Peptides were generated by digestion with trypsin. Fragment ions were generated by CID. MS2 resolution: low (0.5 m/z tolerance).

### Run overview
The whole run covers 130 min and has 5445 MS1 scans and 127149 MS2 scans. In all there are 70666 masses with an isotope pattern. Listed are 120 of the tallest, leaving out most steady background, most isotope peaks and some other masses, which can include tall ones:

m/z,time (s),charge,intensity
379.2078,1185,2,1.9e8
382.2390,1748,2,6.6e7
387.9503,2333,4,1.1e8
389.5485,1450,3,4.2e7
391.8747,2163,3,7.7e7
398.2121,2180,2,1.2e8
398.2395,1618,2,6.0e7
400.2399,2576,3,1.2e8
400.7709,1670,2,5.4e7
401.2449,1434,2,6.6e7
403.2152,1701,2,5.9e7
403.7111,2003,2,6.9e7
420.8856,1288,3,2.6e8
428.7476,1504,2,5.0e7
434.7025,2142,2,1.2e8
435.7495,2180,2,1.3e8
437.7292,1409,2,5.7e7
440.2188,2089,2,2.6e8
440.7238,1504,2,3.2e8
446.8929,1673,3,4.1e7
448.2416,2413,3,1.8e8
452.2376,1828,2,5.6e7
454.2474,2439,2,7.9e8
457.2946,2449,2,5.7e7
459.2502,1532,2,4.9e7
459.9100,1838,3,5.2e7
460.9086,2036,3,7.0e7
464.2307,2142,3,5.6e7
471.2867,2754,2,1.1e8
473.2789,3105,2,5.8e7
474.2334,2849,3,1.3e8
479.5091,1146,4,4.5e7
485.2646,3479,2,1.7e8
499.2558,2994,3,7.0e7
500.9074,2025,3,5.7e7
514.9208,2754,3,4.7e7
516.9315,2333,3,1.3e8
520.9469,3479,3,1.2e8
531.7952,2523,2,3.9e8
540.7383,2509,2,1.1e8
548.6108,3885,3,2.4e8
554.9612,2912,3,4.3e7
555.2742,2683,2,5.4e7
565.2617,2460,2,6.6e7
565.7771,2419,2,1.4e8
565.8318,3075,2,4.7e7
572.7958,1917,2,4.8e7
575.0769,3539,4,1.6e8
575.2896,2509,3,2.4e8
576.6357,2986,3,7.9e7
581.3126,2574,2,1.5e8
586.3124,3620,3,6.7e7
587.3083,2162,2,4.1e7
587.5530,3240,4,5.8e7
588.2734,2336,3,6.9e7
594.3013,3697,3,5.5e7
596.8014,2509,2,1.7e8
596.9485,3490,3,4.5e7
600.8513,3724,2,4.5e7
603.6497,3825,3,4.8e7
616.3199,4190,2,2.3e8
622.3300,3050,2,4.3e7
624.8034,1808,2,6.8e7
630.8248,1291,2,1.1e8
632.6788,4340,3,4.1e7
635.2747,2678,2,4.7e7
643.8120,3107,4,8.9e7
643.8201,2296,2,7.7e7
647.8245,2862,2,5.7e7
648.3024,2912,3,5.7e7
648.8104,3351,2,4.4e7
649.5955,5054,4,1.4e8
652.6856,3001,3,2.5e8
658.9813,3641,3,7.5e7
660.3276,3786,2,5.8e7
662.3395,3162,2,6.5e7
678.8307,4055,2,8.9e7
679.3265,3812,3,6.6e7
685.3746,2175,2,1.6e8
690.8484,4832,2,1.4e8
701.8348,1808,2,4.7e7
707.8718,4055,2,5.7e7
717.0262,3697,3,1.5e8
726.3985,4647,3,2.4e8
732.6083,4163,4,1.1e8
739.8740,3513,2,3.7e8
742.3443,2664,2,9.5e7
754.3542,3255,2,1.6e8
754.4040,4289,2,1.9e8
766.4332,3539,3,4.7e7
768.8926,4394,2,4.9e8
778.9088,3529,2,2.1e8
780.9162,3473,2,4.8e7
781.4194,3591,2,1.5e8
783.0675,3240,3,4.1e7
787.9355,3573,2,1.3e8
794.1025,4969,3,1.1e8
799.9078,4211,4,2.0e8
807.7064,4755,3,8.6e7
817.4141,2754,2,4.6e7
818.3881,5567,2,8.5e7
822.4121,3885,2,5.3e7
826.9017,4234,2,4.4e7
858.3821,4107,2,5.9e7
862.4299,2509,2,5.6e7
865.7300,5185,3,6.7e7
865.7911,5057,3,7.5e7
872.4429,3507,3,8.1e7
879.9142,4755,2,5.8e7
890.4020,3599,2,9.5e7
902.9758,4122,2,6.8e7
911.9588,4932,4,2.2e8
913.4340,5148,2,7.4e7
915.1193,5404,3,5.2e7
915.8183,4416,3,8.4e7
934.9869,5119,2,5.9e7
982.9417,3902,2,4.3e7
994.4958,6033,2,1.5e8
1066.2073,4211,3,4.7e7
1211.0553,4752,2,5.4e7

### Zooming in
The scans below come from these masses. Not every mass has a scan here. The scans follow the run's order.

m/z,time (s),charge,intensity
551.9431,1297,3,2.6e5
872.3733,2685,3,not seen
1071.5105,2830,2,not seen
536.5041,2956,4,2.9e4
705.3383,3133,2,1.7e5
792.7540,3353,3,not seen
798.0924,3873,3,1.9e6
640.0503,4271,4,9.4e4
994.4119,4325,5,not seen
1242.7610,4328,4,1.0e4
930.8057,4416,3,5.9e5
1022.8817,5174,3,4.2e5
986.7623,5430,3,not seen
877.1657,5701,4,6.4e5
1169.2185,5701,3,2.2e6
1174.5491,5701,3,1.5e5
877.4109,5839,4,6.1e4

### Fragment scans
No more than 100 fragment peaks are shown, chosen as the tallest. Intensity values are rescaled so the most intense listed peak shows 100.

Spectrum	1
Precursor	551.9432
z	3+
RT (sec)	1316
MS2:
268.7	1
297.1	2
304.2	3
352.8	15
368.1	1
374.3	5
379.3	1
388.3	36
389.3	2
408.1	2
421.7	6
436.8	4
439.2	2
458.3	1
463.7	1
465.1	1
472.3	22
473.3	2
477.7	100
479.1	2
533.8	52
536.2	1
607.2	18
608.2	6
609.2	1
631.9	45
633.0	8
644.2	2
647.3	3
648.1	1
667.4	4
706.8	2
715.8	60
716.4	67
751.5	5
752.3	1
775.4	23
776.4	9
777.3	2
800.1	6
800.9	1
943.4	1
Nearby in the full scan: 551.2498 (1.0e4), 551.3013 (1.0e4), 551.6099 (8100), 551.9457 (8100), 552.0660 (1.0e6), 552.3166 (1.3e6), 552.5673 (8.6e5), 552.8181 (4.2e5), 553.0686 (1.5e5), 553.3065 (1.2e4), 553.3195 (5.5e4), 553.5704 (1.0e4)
Peak assignments: [(472.3, "y4"), (352.8, "b7(2+)"), (775.4, "b8"), (388.3, "b8(2+)"), (436.8, "b9(2+)"), (943.4, "b10"), (473.3, "y4 M+1"), (776.4, "b8 M+1")]
Putative peptide: M[+15.9949]SETAPAAPAAPAPVEK (90%)

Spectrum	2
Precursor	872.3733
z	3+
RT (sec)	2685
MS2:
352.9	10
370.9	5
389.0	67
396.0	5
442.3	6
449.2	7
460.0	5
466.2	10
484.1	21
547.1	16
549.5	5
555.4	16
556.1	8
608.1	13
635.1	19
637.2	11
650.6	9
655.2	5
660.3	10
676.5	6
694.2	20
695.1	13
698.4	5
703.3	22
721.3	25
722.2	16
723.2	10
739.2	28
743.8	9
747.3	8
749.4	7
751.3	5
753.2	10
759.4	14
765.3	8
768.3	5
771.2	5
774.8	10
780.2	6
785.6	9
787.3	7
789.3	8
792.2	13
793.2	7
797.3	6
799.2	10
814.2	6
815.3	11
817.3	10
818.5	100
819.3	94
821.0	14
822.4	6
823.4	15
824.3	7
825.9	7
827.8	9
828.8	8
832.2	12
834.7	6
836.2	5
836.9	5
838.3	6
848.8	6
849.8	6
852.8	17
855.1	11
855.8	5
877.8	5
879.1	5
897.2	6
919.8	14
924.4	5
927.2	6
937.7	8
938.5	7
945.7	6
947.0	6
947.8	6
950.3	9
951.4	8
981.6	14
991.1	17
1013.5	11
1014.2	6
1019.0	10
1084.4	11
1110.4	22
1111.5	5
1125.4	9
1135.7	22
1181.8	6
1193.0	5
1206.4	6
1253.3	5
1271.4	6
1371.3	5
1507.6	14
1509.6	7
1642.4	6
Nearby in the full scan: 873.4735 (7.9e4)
Peak assignments: [(449.2, "y5"), (635.1, "y7"), (821.0, "y9"), (950.3, "y10"), (1110.4, "y11"), (751.3, "y14(2+)"), (1125.4, "y21(2+)"), (694.2, "b6"), (703.3, "b12(2+)"), (897.2, "b15(2+)"), (1019.0, "b18(2+)"), (547.1, "b5-H2O"), (743.8, "b13-H2O(2+)"), (753.2, "b13(2+) or a7"), (1111.5, "y11 M+1")]
Putative peptide: IHNLSESDC[+57.0215]GEYVC[+57.0215]EVSGEGGTSK as its M+1 isotope (90%)

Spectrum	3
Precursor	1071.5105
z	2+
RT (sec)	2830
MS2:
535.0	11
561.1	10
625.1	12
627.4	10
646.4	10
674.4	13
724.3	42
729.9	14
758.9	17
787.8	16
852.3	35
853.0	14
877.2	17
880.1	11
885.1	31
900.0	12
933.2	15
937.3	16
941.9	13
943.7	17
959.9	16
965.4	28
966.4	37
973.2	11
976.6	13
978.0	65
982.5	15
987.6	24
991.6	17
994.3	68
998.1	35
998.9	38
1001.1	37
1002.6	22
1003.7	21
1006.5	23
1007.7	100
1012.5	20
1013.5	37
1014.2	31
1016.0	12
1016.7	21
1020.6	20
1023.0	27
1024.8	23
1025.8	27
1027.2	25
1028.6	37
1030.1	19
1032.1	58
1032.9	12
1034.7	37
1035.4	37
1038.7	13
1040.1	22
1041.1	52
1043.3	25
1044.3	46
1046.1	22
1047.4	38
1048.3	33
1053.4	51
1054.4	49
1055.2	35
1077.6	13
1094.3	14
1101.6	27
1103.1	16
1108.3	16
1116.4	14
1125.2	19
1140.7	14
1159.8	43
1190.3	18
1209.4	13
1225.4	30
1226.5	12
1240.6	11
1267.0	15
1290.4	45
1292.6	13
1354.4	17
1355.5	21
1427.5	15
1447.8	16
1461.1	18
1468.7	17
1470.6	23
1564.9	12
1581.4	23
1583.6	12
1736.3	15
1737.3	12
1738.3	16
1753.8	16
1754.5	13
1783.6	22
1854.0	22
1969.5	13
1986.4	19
Peak assignments: [(724.3, "y6"), (852.3, "y7"), (965.4, "y8"), (1094.3, "y9"), (1225.4, "y10"), (1354.4, "y11"), (1468.7, "y12"), (1753.8, "y15"), (941.9, "y16(2+)"), (1007.7, "y17(2+)"), (561.1, "b5"), (674.4, "b6"), (1290.4, "b11"), (1226.5, "y10 M+1")]
Putative peptide: KMEGDLNEMEIQLNHANR (99%)

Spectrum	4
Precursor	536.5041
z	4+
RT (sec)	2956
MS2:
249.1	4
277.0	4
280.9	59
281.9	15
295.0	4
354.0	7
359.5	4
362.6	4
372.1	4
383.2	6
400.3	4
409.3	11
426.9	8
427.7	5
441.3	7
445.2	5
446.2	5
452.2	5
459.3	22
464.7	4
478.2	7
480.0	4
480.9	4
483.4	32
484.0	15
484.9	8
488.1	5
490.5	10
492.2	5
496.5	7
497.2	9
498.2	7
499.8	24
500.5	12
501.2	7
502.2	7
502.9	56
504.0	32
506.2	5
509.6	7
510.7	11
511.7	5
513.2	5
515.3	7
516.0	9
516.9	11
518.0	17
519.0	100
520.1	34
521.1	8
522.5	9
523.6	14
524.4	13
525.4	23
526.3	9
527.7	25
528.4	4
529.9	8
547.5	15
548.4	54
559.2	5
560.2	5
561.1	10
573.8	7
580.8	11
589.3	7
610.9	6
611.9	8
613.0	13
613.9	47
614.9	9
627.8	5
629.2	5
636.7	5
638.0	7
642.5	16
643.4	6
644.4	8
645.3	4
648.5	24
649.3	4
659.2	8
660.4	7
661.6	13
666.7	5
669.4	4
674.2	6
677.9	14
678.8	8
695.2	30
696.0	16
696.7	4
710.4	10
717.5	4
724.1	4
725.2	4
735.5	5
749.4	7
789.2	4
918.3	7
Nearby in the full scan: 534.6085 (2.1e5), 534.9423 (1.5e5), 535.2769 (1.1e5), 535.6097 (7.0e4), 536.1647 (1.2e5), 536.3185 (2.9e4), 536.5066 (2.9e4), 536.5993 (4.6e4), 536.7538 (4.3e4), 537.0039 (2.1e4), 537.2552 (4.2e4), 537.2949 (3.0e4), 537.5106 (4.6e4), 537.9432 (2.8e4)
Peak assignments: [(497.2, "y4"), (426.9, "y7(2+)"), (483.4, "y8(2+)"), (677.9, "y11(2+)"), (561.1, "b5"), (525.4, "b9(2+)"), (710.4, "b12(2+)"), (580.8, "b10-H2O(2+)")]
Putative peptide: KMEGDLN[+0.9840]EMEIQLNHANR (40%) / KMEGDLNEMEIQ[+0.9840]LNHANR (40%) / KMEGDLNEMEIQLN[+0.9840]HANR (10%)

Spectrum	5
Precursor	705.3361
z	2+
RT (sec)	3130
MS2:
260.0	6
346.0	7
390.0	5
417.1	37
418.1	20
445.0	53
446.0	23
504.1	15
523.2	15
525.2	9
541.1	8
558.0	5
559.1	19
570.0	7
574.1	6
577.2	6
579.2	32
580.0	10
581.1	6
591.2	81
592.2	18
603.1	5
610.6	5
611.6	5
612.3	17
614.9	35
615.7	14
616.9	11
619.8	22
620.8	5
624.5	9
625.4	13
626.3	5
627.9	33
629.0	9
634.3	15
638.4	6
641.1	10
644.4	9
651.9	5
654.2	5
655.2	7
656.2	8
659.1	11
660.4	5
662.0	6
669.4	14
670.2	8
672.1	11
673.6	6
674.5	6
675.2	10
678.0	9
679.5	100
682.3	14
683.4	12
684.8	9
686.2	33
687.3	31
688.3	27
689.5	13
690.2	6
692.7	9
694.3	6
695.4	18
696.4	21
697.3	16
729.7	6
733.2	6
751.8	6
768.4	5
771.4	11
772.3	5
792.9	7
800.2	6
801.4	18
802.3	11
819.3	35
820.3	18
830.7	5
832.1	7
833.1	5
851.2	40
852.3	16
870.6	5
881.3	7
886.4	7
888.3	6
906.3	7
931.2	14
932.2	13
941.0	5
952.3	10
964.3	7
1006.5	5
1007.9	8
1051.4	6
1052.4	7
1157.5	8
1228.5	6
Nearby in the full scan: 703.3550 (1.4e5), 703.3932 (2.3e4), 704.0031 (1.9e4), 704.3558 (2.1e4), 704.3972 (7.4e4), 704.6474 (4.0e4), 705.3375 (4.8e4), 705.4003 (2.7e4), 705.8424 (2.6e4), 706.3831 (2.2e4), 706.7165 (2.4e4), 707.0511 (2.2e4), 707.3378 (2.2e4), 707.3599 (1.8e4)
Peak assignments: [(390.0, "y3"), (504.1, "y4"), (591.2, "y5"), (851.2, "y7"), (964.3, "y8"), (1051.4, "y9"), (634.3, "y11(2+)"), (446.0, "b5"), (559.1, "b6"), (819.3, "b8"), (906.3, "b9"), (1157.5, "b11"), (579.2, "b11(2+)"), (1228.5, "b12"), (614.9, "b12(2+)"), (574.1, "y5-NH3"), (541.1, "b6-H2O"), (888.3, "b9-H2O"), (696.4, "precursor-H2O(2+)"), (592.2, "y5 M+1"), (820.3, "b8 M+1"), (852.3, "y7 M+1")]
Putative peptide: AASESLFISNHAY (99%)

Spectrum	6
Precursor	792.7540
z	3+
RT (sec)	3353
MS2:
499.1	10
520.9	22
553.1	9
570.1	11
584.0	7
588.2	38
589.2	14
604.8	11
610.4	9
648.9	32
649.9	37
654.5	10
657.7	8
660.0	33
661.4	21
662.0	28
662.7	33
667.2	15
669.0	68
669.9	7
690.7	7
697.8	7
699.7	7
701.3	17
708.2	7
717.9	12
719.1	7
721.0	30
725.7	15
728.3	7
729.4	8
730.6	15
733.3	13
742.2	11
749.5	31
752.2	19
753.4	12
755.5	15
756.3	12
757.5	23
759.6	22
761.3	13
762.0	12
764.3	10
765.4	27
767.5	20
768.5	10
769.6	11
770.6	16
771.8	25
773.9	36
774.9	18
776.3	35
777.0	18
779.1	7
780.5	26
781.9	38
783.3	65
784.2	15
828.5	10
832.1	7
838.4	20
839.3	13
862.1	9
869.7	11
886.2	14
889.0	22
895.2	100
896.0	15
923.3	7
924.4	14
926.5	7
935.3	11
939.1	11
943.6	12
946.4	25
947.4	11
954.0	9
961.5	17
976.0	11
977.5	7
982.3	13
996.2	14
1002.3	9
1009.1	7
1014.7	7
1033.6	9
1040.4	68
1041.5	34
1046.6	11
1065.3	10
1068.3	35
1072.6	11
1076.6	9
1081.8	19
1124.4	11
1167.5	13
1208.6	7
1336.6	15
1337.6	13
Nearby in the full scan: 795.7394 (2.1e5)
Peak assignments: [(588.2, "y5"), (701.3, "y6"), (1040.4, "y9"), (499.1, "b5"), (584.0, "b12(2+)"), (1336.6, "b14"), (669.0, "b14(2+)"), (773.9, "b16(2+)"), (895.2, "b18(2+)"), (660.0, "b14-H2O(2+)"), (708.2, "b15-H2O(2+)"), (838.4, "b17(2+) or y16-H2O(2+)"), (943.6, "b19(2+) or y8"), (589.2, "y5 M+1"), (1041.5, "y9 M+1"), (1337.6, "b14 M+1")]
Putative peptide: KTPATPSPEGVTAVPLEIPPC[+57.0215]SK (99%)

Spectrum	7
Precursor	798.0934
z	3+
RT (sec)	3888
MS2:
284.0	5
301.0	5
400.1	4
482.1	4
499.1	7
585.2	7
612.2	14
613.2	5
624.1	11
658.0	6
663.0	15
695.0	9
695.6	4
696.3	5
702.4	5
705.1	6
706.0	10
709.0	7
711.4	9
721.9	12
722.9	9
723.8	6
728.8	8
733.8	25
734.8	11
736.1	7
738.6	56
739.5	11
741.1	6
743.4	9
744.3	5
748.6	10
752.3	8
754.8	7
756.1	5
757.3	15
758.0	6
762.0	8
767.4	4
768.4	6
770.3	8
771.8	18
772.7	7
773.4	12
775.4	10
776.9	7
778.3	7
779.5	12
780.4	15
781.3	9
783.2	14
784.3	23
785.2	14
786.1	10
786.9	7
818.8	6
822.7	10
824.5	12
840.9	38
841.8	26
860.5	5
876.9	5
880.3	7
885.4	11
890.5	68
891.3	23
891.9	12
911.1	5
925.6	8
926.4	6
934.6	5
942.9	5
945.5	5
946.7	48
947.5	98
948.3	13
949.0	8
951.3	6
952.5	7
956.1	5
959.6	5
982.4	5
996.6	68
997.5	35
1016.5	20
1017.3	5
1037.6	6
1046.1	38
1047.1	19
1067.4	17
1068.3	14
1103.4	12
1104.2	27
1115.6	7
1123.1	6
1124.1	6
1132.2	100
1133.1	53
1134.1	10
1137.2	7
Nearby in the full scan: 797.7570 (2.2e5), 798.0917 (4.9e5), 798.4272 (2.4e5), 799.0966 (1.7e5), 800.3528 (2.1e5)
Peak assignments: [(1067.4, "y10"), (733.8, "y13(2+)"), (784.3, "y14(2+)"), (840.9, "y15(2+)"), (890.5, "y16(2+)"), (946.7, "y17(2+)"), (996.6, "y18(2+)"), (1046.1, "y19(2+)"), (1103.4, "y20(2+)"), (1132.2, "y21(2+)"), (400.1, "b4"), (824.5, "b8"), (925.6, "b9"), (663.0, "b12(2+)"), (885.4, "b17(2+)"), (752.3, "y6-NH3"), (952.5, "y9-H2O"), (612.2, "b6 or y11(2+)"), (711.4, "b7 or b13(2+)"), (1068.3, "y10 M+1")]
Putative peptide: KGDVVIVLTGWRPGSGFTNTMR as its M+1 isotope (90%) / ERLTLPLGGAAAVDEYLEYRR (5%)

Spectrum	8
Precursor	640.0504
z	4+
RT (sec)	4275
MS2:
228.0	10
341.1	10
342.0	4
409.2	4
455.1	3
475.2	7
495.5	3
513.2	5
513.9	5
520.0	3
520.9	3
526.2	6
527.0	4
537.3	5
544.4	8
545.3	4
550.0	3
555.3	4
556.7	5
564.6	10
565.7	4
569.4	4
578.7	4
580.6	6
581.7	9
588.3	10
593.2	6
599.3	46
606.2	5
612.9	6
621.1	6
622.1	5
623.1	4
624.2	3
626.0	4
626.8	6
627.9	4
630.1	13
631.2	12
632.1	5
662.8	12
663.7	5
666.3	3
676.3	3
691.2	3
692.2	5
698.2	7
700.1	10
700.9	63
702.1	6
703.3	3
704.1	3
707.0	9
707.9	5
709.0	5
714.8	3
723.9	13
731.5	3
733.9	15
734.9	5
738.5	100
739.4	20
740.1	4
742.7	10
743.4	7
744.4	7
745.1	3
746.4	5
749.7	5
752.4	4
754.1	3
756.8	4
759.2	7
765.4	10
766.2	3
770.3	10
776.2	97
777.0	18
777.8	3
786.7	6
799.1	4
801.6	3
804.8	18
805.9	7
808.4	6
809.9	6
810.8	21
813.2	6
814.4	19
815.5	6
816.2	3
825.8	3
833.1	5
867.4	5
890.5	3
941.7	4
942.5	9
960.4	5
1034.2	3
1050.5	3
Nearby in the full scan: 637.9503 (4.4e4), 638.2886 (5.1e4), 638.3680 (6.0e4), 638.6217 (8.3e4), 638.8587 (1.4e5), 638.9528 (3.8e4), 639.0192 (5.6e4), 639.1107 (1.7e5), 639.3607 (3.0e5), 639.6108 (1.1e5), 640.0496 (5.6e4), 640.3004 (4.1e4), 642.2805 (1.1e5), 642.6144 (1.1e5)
Peak assignments: [(942.5, "y8"), (630.1, "y11(2+)"), (810.8, "y21(3+)"), (341.1, "b3"), (742.7, "b13(2+)"), (723.9, "b19(3+)"), (733.9, "b13-H2O(2+) or y19-H2O(3+)")]
Putative peptide: KPDRDDWESGLNAMECALHLEK (98%)

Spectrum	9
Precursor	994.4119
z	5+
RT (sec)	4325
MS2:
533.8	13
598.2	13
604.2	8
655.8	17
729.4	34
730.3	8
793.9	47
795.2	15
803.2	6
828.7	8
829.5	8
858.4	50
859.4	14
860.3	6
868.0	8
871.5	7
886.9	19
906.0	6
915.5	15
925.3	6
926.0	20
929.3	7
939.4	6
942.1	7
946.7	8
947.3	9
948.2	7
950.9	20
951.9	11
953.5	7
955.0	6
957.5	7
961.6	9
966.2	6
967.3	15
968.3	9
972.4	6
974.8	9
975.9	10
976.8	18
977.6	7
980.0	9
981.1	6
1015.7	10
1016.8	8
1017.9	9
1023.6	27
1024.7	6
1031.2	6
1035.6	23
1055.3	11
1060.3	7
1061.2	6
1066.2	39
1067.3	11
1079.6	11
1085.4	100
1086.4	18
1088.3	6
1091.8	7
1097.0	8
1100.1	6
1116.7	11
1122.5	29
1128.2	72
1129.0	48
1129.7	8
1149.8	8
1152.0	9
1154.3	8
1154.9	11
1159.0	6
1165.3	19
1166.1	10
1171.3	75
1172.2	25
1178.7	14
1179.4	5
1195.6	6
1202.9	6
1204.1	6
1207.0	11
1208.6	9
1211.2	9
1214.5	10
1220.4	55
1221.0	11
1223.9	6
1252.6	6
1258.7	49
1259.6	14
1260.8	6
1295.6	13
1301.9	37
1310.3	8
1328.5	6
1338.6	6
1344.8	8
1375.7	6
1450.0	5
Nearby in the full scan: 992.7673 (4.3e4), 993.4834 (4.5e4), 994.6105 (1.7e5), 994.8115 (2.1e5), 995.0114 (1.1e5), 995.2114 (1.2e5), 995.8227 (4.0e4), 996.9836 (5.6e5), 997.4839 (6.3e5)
Peak assignments: [(868.0, "y13(2+)"), (1035.6, "y16(2+)"), (1023.6, "y23(3+)"), (1085.4, "y25(3+)"), (1128.2, "y26(3+)"), (1171.3, "y27(3+)"), (1220.4, "y28(3+)"), (1258.7, "y29(3+)"), (1301.9, "y30(3+)"), (1344.8, "y31(3+)"), (533.8, "b8(2+)"), (1195.6, "b9"), (598.2, "b9(2+)"), (655.8, "b10(2+)"), (729.4, "b11(2+)"), (793.9, "b12(2+)"), (858.4, "b13(2+)"), (886.9, "b14(2+)"), (950.9, "b15(2+)"), (1015.7, "b16(2+)"), (1097.0, "b17(2+)"), (967.3, "b22(3+)"), (957.5, "y7-H2O"), (1066.2, "y24(3+) or b8")]
Putative peptide: KQVHEEWEEDFEEGQEYYEREEGYDEGEEEWEEIYHER (99%)

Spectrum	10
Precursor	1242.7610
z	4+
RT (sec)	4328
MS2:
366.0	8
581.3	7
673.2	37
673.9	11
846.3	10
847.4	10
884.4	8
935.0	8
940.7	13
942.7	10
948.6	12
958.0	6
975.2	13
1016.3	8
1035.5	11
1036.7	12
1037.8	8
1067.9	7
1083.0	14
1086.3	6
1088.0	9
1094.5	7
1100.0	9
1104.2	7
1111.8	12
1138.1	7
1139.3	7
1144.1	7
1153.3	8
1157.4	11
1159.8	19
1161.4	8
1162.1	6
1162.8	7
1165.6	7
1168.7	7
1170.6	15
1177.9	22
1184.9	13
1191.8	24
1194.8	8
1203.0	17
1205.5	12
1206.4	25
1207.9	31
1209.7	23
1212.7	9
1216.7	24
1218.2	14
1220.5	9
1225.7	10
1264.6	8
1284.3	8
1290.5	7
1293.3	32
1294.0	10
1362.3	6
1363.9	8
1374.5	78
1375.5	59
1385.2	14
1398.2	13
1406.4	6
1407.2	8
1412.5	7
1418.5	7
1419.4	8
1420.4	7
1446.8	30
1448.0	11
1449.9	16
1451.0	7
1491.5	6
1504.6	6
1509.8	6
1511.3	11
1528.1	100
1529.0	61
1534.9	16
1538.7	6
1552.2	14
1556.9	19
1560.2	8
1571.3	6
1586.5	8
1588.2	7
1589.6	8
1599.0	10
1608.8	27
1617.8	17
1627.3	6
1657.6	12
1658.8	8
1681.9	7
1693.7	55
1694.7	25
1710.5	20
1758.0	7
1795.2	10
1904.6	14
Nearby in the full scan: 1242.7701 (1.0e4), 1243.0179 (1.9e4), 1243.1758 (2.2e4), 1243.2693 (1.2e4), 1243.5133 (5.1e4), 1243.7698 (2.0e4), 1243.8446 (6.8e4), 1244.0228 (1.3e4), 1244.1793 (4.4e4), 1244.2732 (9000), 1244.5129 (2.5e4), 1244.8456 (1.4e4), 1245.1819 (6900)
Peak assignments: [(846.3, "y6"), (975.2, "y7"), (1161.4, "y8"), (581.3, "y8(2+)"), (1290.5, "y9"), (1419.4, "y10"), (1035.5, "y16(2+)"), (1100.0, "y17(2+)"), (1534.9, "y23(2+)"), (1627.3, "y25(2+)"), (1220.5, "y28(3+)"), (1560.2, "b24(2+)"), (1617.8, "b25(2+)"), (1710.5, "b27(2+)"), (1904.6, "b30(2+)"), (1589.6, "y24-H2O(2+)"), (1608.8, "b25-H2O(2+)"), (1599.0, "y24(2+) or b37(3+)"), (1420.4, "y10 M+1")]
Putative peptide: KQVHEEWEEDFEEGQEYYEREEGYDEGEEEWEEIYHER (99%)

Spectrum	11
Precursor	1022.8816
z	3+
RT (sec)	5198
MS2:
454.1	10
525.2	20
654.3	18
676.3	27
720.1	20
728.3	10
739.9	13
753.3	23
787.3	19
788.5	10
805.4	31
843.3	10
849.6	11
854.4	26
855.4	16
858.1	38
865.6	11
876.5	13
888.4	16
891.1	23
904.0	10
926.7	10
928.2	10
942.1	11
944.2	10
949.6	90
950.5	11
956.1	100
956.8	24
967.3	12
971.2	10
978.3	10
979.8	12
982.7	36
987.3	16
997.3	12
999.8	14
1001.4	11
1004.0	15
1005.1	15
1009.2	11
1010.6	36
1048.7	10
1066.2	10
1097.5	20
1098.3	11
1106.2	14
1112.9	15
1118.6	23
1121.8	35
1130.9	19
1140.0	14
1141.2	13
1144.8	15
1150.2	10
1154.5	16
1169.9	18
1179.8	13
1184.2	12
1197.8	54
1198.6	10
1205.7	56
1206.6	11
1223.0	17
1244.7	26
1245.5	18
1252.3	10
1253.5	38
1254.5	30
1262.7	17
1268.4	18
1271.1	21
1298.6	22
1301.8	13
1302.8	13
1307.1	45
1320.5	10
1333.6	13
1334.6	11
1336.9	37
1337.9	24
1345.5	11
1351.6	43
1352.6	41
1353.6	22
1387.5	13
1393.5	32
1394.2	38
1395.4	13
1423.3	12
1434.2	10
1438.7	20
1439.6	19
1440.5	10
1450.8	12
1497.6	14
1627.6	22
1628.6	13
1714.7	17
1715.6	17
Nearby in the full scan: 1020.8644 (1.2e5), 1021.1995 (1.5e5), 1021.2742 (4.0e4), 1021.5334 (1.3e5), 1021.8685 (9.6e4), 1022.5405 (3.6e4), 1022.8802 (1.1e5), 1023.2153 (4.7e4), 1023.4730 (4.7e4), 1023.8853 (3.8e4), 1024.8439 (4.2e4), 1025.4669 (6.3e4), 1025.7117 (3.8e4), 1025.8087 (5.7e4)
Peak assignments: [(454.1, "y4"), (525.2, "y5"), (654.3, "y6"), (753.3, "y7"), (854.4, "y8"), (967.3, "y9"), (1254.5, "y12"), (1351.6, "y13"), (676.3, "y13(2+)"), (1438.7, "y14"), (728.3, "b7"), (843.3, "b8"), (1154.5, "b11"), (1253.5, "b12"), (1714.7, "b17"), (858.1, "b17(2+)"), (1271.1, "b25(2+)"), (1307.1, "b26(2+)"), (1333.6, "y13-H2O"), (805.4, "b16-H2O(2+)"), (1097.5, "b22-H2O(2+)"), (855.4, "y8 M+1"), (1352.6, "y13 M+1"), (1439.6, "y14 M+1"), (1715.6, "b17 M+1")]
Putative peptide: YTLPPGVDPTLVSSSLSPEGTLTVEAPLPK as its M+1 isotope (90%)

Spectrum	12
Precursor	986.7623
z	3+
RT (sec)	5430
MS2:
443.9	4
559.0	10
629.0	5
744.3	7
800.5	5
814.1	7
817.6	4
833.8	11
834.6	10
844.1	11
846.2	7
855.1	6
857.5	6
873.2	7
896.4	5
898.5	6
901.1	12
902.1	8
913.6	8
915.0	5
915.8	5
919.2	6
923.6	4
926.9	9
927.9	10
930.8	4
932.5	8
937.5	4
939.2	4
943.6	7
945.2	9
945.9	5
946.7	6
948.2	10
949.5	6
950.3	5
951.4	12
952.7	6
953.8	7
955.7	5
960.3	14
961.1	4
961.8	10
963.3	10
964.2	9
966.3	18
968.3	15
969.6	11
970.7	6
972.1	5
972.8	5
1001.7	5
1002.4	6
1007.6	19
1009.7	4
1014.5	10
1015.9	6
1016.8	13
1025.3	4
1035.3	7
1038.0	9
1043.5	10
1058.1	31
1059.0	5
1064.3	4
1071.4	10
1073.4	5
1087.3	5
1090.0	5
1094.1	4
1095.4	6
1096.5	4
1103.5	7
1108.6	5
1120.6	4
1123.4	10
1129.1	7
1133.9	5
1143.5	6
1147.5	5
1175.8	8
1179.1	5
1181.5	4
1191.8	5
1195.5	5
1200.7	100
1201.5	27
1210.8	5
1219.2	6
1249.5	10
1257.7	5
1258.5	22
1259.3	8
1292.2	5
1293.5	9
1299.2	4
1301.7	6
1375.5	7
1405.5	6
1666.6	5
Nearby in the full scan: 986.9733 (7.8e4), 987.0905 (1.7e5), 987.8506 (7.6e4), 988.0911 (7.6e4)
Peak assignments: [(972.1, "y18(2+)"), (1123.4, "y21(2+)"), (1249.5, "y23(2+)"), (1014.5, "b9"), (913.6, "b16(2+)"), (1219.2, "b23(2+)"), (898.5, "y8-H2O"), (948.2, "b17-H2O(2+) or b17-NH3(2+)")]
Putative peptide: EDQSNHSTDDRSPDIQSAGGIPEQGC[+57.0215]R as its M+2 isotope (50%)

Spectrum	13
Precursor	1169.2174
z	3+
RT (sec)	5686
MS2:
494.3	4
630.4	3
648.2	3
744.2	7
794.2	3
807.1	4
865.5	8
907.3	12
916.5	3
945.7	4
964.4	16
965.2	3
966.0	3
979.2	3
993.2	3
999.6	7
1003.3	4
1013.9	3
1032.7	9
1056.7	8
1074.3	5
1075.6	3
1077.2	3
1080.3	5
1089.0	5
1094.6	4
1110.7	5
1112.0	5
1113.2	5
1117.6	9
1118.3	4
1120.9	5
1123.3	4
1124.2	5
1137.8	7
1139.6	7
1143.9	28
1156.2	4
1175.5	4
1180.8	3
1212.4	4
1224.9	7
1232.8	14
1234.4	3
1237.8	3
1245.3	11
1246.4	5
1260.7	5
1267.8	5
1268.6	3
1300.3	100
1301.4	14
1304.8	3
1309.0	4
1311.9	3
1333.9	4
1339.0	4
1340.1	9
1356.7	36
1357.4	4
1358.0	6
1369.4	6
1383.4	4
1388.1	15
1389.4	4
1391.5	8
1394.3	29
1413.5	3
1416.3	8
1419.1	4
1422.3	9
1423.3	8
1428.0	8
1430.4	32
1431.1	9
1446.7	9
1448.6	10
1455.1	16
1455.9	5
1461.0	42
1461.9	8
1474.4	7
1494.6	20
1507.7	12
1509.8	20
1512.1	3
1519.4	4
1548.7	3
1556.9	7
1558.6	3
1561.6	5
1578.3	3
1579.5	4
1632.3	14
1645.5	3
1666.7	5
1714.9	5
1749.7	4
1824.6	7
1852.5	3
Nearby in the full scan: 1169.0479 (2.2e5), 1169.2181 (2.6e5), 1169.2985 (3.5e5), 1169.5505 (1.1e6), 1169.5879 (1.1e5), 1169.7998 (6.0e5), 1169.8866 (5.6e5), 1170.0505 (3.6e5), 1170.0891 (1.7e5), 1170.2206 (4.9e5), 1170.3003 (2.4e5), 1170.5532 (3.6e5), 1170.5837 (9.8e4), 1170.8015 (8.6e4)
Peak assignments: [(1369.4, "y12"), (1056.7, "y19(2+)"), (1300.3, "y23(2+)"), (1356.7, "y24(2+)"), (1430.4, "y25(2+)"), (1494.6, "y26(2+)"), (1558.6, "y27(2+)"), (1632.3, "y28(2+)"), (794.2, "b6"), (907.3, "b7"), (1394.3, "b11"), (1117.6, "b9-H2O"), (1448.6, "b12-NH3"), (1507.7, "b26-H2O(2+)"), (964.4, "y8 or y17(2+)")]
Putative peptide: IEFEQFLPMMQAISNNKDQGGYEDFVEGLR (90%)

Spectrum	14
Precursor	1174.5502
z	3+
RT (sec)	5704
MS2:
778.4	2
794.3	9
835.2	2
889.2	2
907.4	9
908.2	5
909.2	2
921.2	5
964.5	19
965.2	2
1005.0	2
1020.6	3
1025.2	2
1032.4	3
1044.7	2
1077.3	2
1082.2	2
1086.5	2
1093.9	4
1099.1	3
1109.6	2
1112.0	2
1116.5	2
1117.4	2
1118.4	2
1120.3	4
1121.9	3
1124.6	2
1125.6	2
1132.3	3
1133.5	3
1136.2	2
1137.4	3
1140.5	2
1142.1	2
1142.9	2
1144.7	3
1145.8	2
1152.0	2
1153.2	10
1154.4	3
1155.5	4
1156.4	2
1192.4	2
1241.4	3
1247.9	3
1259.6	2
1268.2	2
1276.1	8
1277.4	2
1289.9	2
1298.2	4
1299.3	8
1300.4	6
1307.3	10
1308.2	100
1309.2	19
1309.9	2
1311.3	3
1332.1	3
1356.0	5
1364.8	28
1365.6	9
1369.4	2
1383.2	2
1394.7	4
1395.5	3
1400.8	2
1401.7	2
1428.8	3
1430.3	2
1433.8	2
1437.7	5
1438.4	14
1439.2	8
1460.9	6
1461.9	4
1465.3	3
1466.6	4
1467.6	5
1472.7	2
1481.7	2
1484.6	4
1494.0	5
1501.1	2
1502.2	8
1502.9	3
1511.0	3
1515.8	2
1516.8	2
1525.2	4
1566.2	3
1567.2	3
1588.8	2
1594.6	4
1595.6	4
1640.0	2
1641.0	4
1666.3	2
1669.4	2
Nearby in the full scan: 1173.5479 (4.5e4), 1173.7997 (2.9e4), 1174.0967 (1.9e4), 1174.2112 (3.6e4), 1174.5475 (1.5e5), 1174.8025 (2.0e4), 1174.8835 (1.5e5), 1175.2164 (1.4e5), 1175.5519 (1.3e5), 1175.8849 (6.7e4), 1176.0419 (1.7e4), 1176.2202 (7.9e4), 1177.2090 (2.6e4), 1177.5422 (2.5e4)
Relative to scan 13, the neutral mass is about 16.00 Da heavier. The peaks in common include scan 13's b6 and b7. Shifted by that mass, divided by the ion's charge: that scan's y23(2+) to 1308.2, y24(2+) to 1364.8, y25(2+) to 1438.4, y26(2+) to 1502.2.
Peak assignments: [(1241.4, "y11"), (1484.6, "y13"), (1308.2, "y23(2+)"), (1364.8, "y24(2+)"), (1438.4, "y25(2+)"), (1502.2, "y26(2+)"), (794.3, "b6"), (907.4, "b7"), (1299.3, "y23-H2O(2+)"), (964.5, "y8 or y17(2+)"), (908.2, "b7 M+1")]
Putative peptide: IEFEQFLPMM[+15.9949]QAISNNKDQGGYEDFVEGLR (60%) / IEFEQFLPM[+15.9949]MQAISNNKDQGGYEDFVEGLR (40%)

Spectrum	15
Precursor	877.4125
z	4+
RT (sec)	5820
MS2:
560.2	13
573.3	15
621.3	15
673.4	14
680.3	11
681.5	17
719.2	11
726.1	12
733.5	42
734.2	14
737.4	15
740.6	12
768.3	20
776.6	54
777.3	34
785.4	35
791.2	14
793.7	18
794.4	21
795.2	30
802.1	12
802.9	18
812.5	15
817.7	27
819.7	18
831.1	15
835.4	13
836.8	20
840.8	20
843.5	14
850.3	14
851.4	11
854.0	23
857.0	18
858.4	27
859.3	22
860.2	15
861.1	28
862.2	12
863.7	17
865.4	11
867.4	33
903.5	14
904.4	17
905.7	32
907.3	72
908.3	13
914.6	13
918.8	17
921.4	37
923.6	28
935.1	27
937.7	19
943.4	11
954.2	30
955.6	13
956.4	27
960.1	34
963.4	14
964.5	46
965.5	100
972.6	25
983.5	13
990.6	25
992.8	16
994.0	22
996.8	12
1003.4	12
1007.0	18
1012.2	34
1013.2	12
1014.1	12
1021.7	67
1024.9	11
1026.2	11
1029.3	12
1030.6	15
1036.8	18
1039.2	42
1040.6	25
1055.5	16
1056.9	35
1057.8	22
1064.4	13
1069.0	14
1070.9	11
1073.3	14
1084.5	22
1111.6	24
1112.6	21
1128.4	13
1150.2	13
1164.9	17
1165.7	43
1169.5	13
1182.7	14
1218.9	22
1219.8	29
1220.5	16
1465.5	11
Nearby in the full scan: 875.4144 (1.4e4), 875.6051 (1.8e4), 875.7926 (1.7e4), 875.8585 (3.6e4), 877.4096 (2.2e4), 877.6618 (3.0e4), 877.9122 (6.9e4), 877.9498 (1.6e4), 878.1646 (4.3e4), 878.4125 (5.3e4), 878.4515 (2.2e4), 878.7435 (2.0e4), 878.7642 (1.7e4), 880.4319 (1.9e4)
Peak assignments: [(573.3, "y5"), (835.4, "y7"), (964.5, "y8"), (921.4, "y16(2+)"), (1021.7, "y18(2+)"), (1056.9, "y19(2+)"), (867.4, "y23(3+)"), (794.4, "b6"), (907.3, "b7"), (733.5, "b12(2+)"), (1012.2, "b17(2+)"), (908.3, "b7 M+1")]
Putative peptide: IEFEQFLPMMQAISN[+0.9840]NKDQGGYEDFVEGLR (45%) / IEFEQFLPMMQAISNNKDQ[+0.9840]GGYEDFVEGLR (25%) / IEFEQFLPMMQAISNN[+0.9840]KDQGGYEDFVEGLR (20%)

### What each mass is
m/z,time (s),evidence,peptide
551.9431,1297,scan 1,M[+15.9949]SETAPAAPAAPAPVEK
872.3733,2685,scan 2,IHNLSESDC[+57.0215]GEYVC[+57.0215]EVSGEGGTSK as its M+1 isotope
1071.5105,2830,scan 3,KMEGDLNEMEIQLNHANR
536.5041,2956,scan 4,KMEGDLN[+0.9840]EMEIQLNHANR (site uncertain)
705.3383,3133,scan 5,AASESLFISNHAY
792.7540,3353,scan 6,KTPATPSPEGVTAVPLEIPPC[+57.0215]SK
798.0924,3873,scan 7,KGDVVIVLTGWRPGSGFTNTMR as its M+1 isotope
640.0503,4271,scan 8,KPDRDDWESGLNAMECALHLEK
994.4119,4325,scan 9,KQVHEEWEEDFEEGQEYYEREEGYDEGEEEWEEIYHER
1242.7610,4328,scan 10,KQVHEEWEEDFEEGQEYYEREEGYDEGEEEWEEIYHER
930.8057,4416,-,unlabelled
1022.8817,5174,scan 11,YTLPPGVDPTLVSSSLSPEGTLTVEAPLPK as its M+1 isotope
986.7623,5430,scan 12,EDQSNHSTDDRSPDIQSAGGIPEQGC[+57.0215]R as its M+2 isotope (uncertain)
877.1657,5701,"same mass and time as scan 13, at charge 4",IEFEQFLPMMQAISNNKDQGGYEDFVEGLR
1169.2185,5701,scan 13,IEFEQFLPMMQAISNNKDQGGYEDFVEGLR
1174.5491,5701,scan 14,IEFEQFLPMM[+15.9949]QAISNNKDQGGYEDFVEGLR (site uncertain)
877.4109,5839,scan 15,IEFEQFLPMMQAISN[+0.9840]NKDQGGYEDFVEGLR (site uncertain)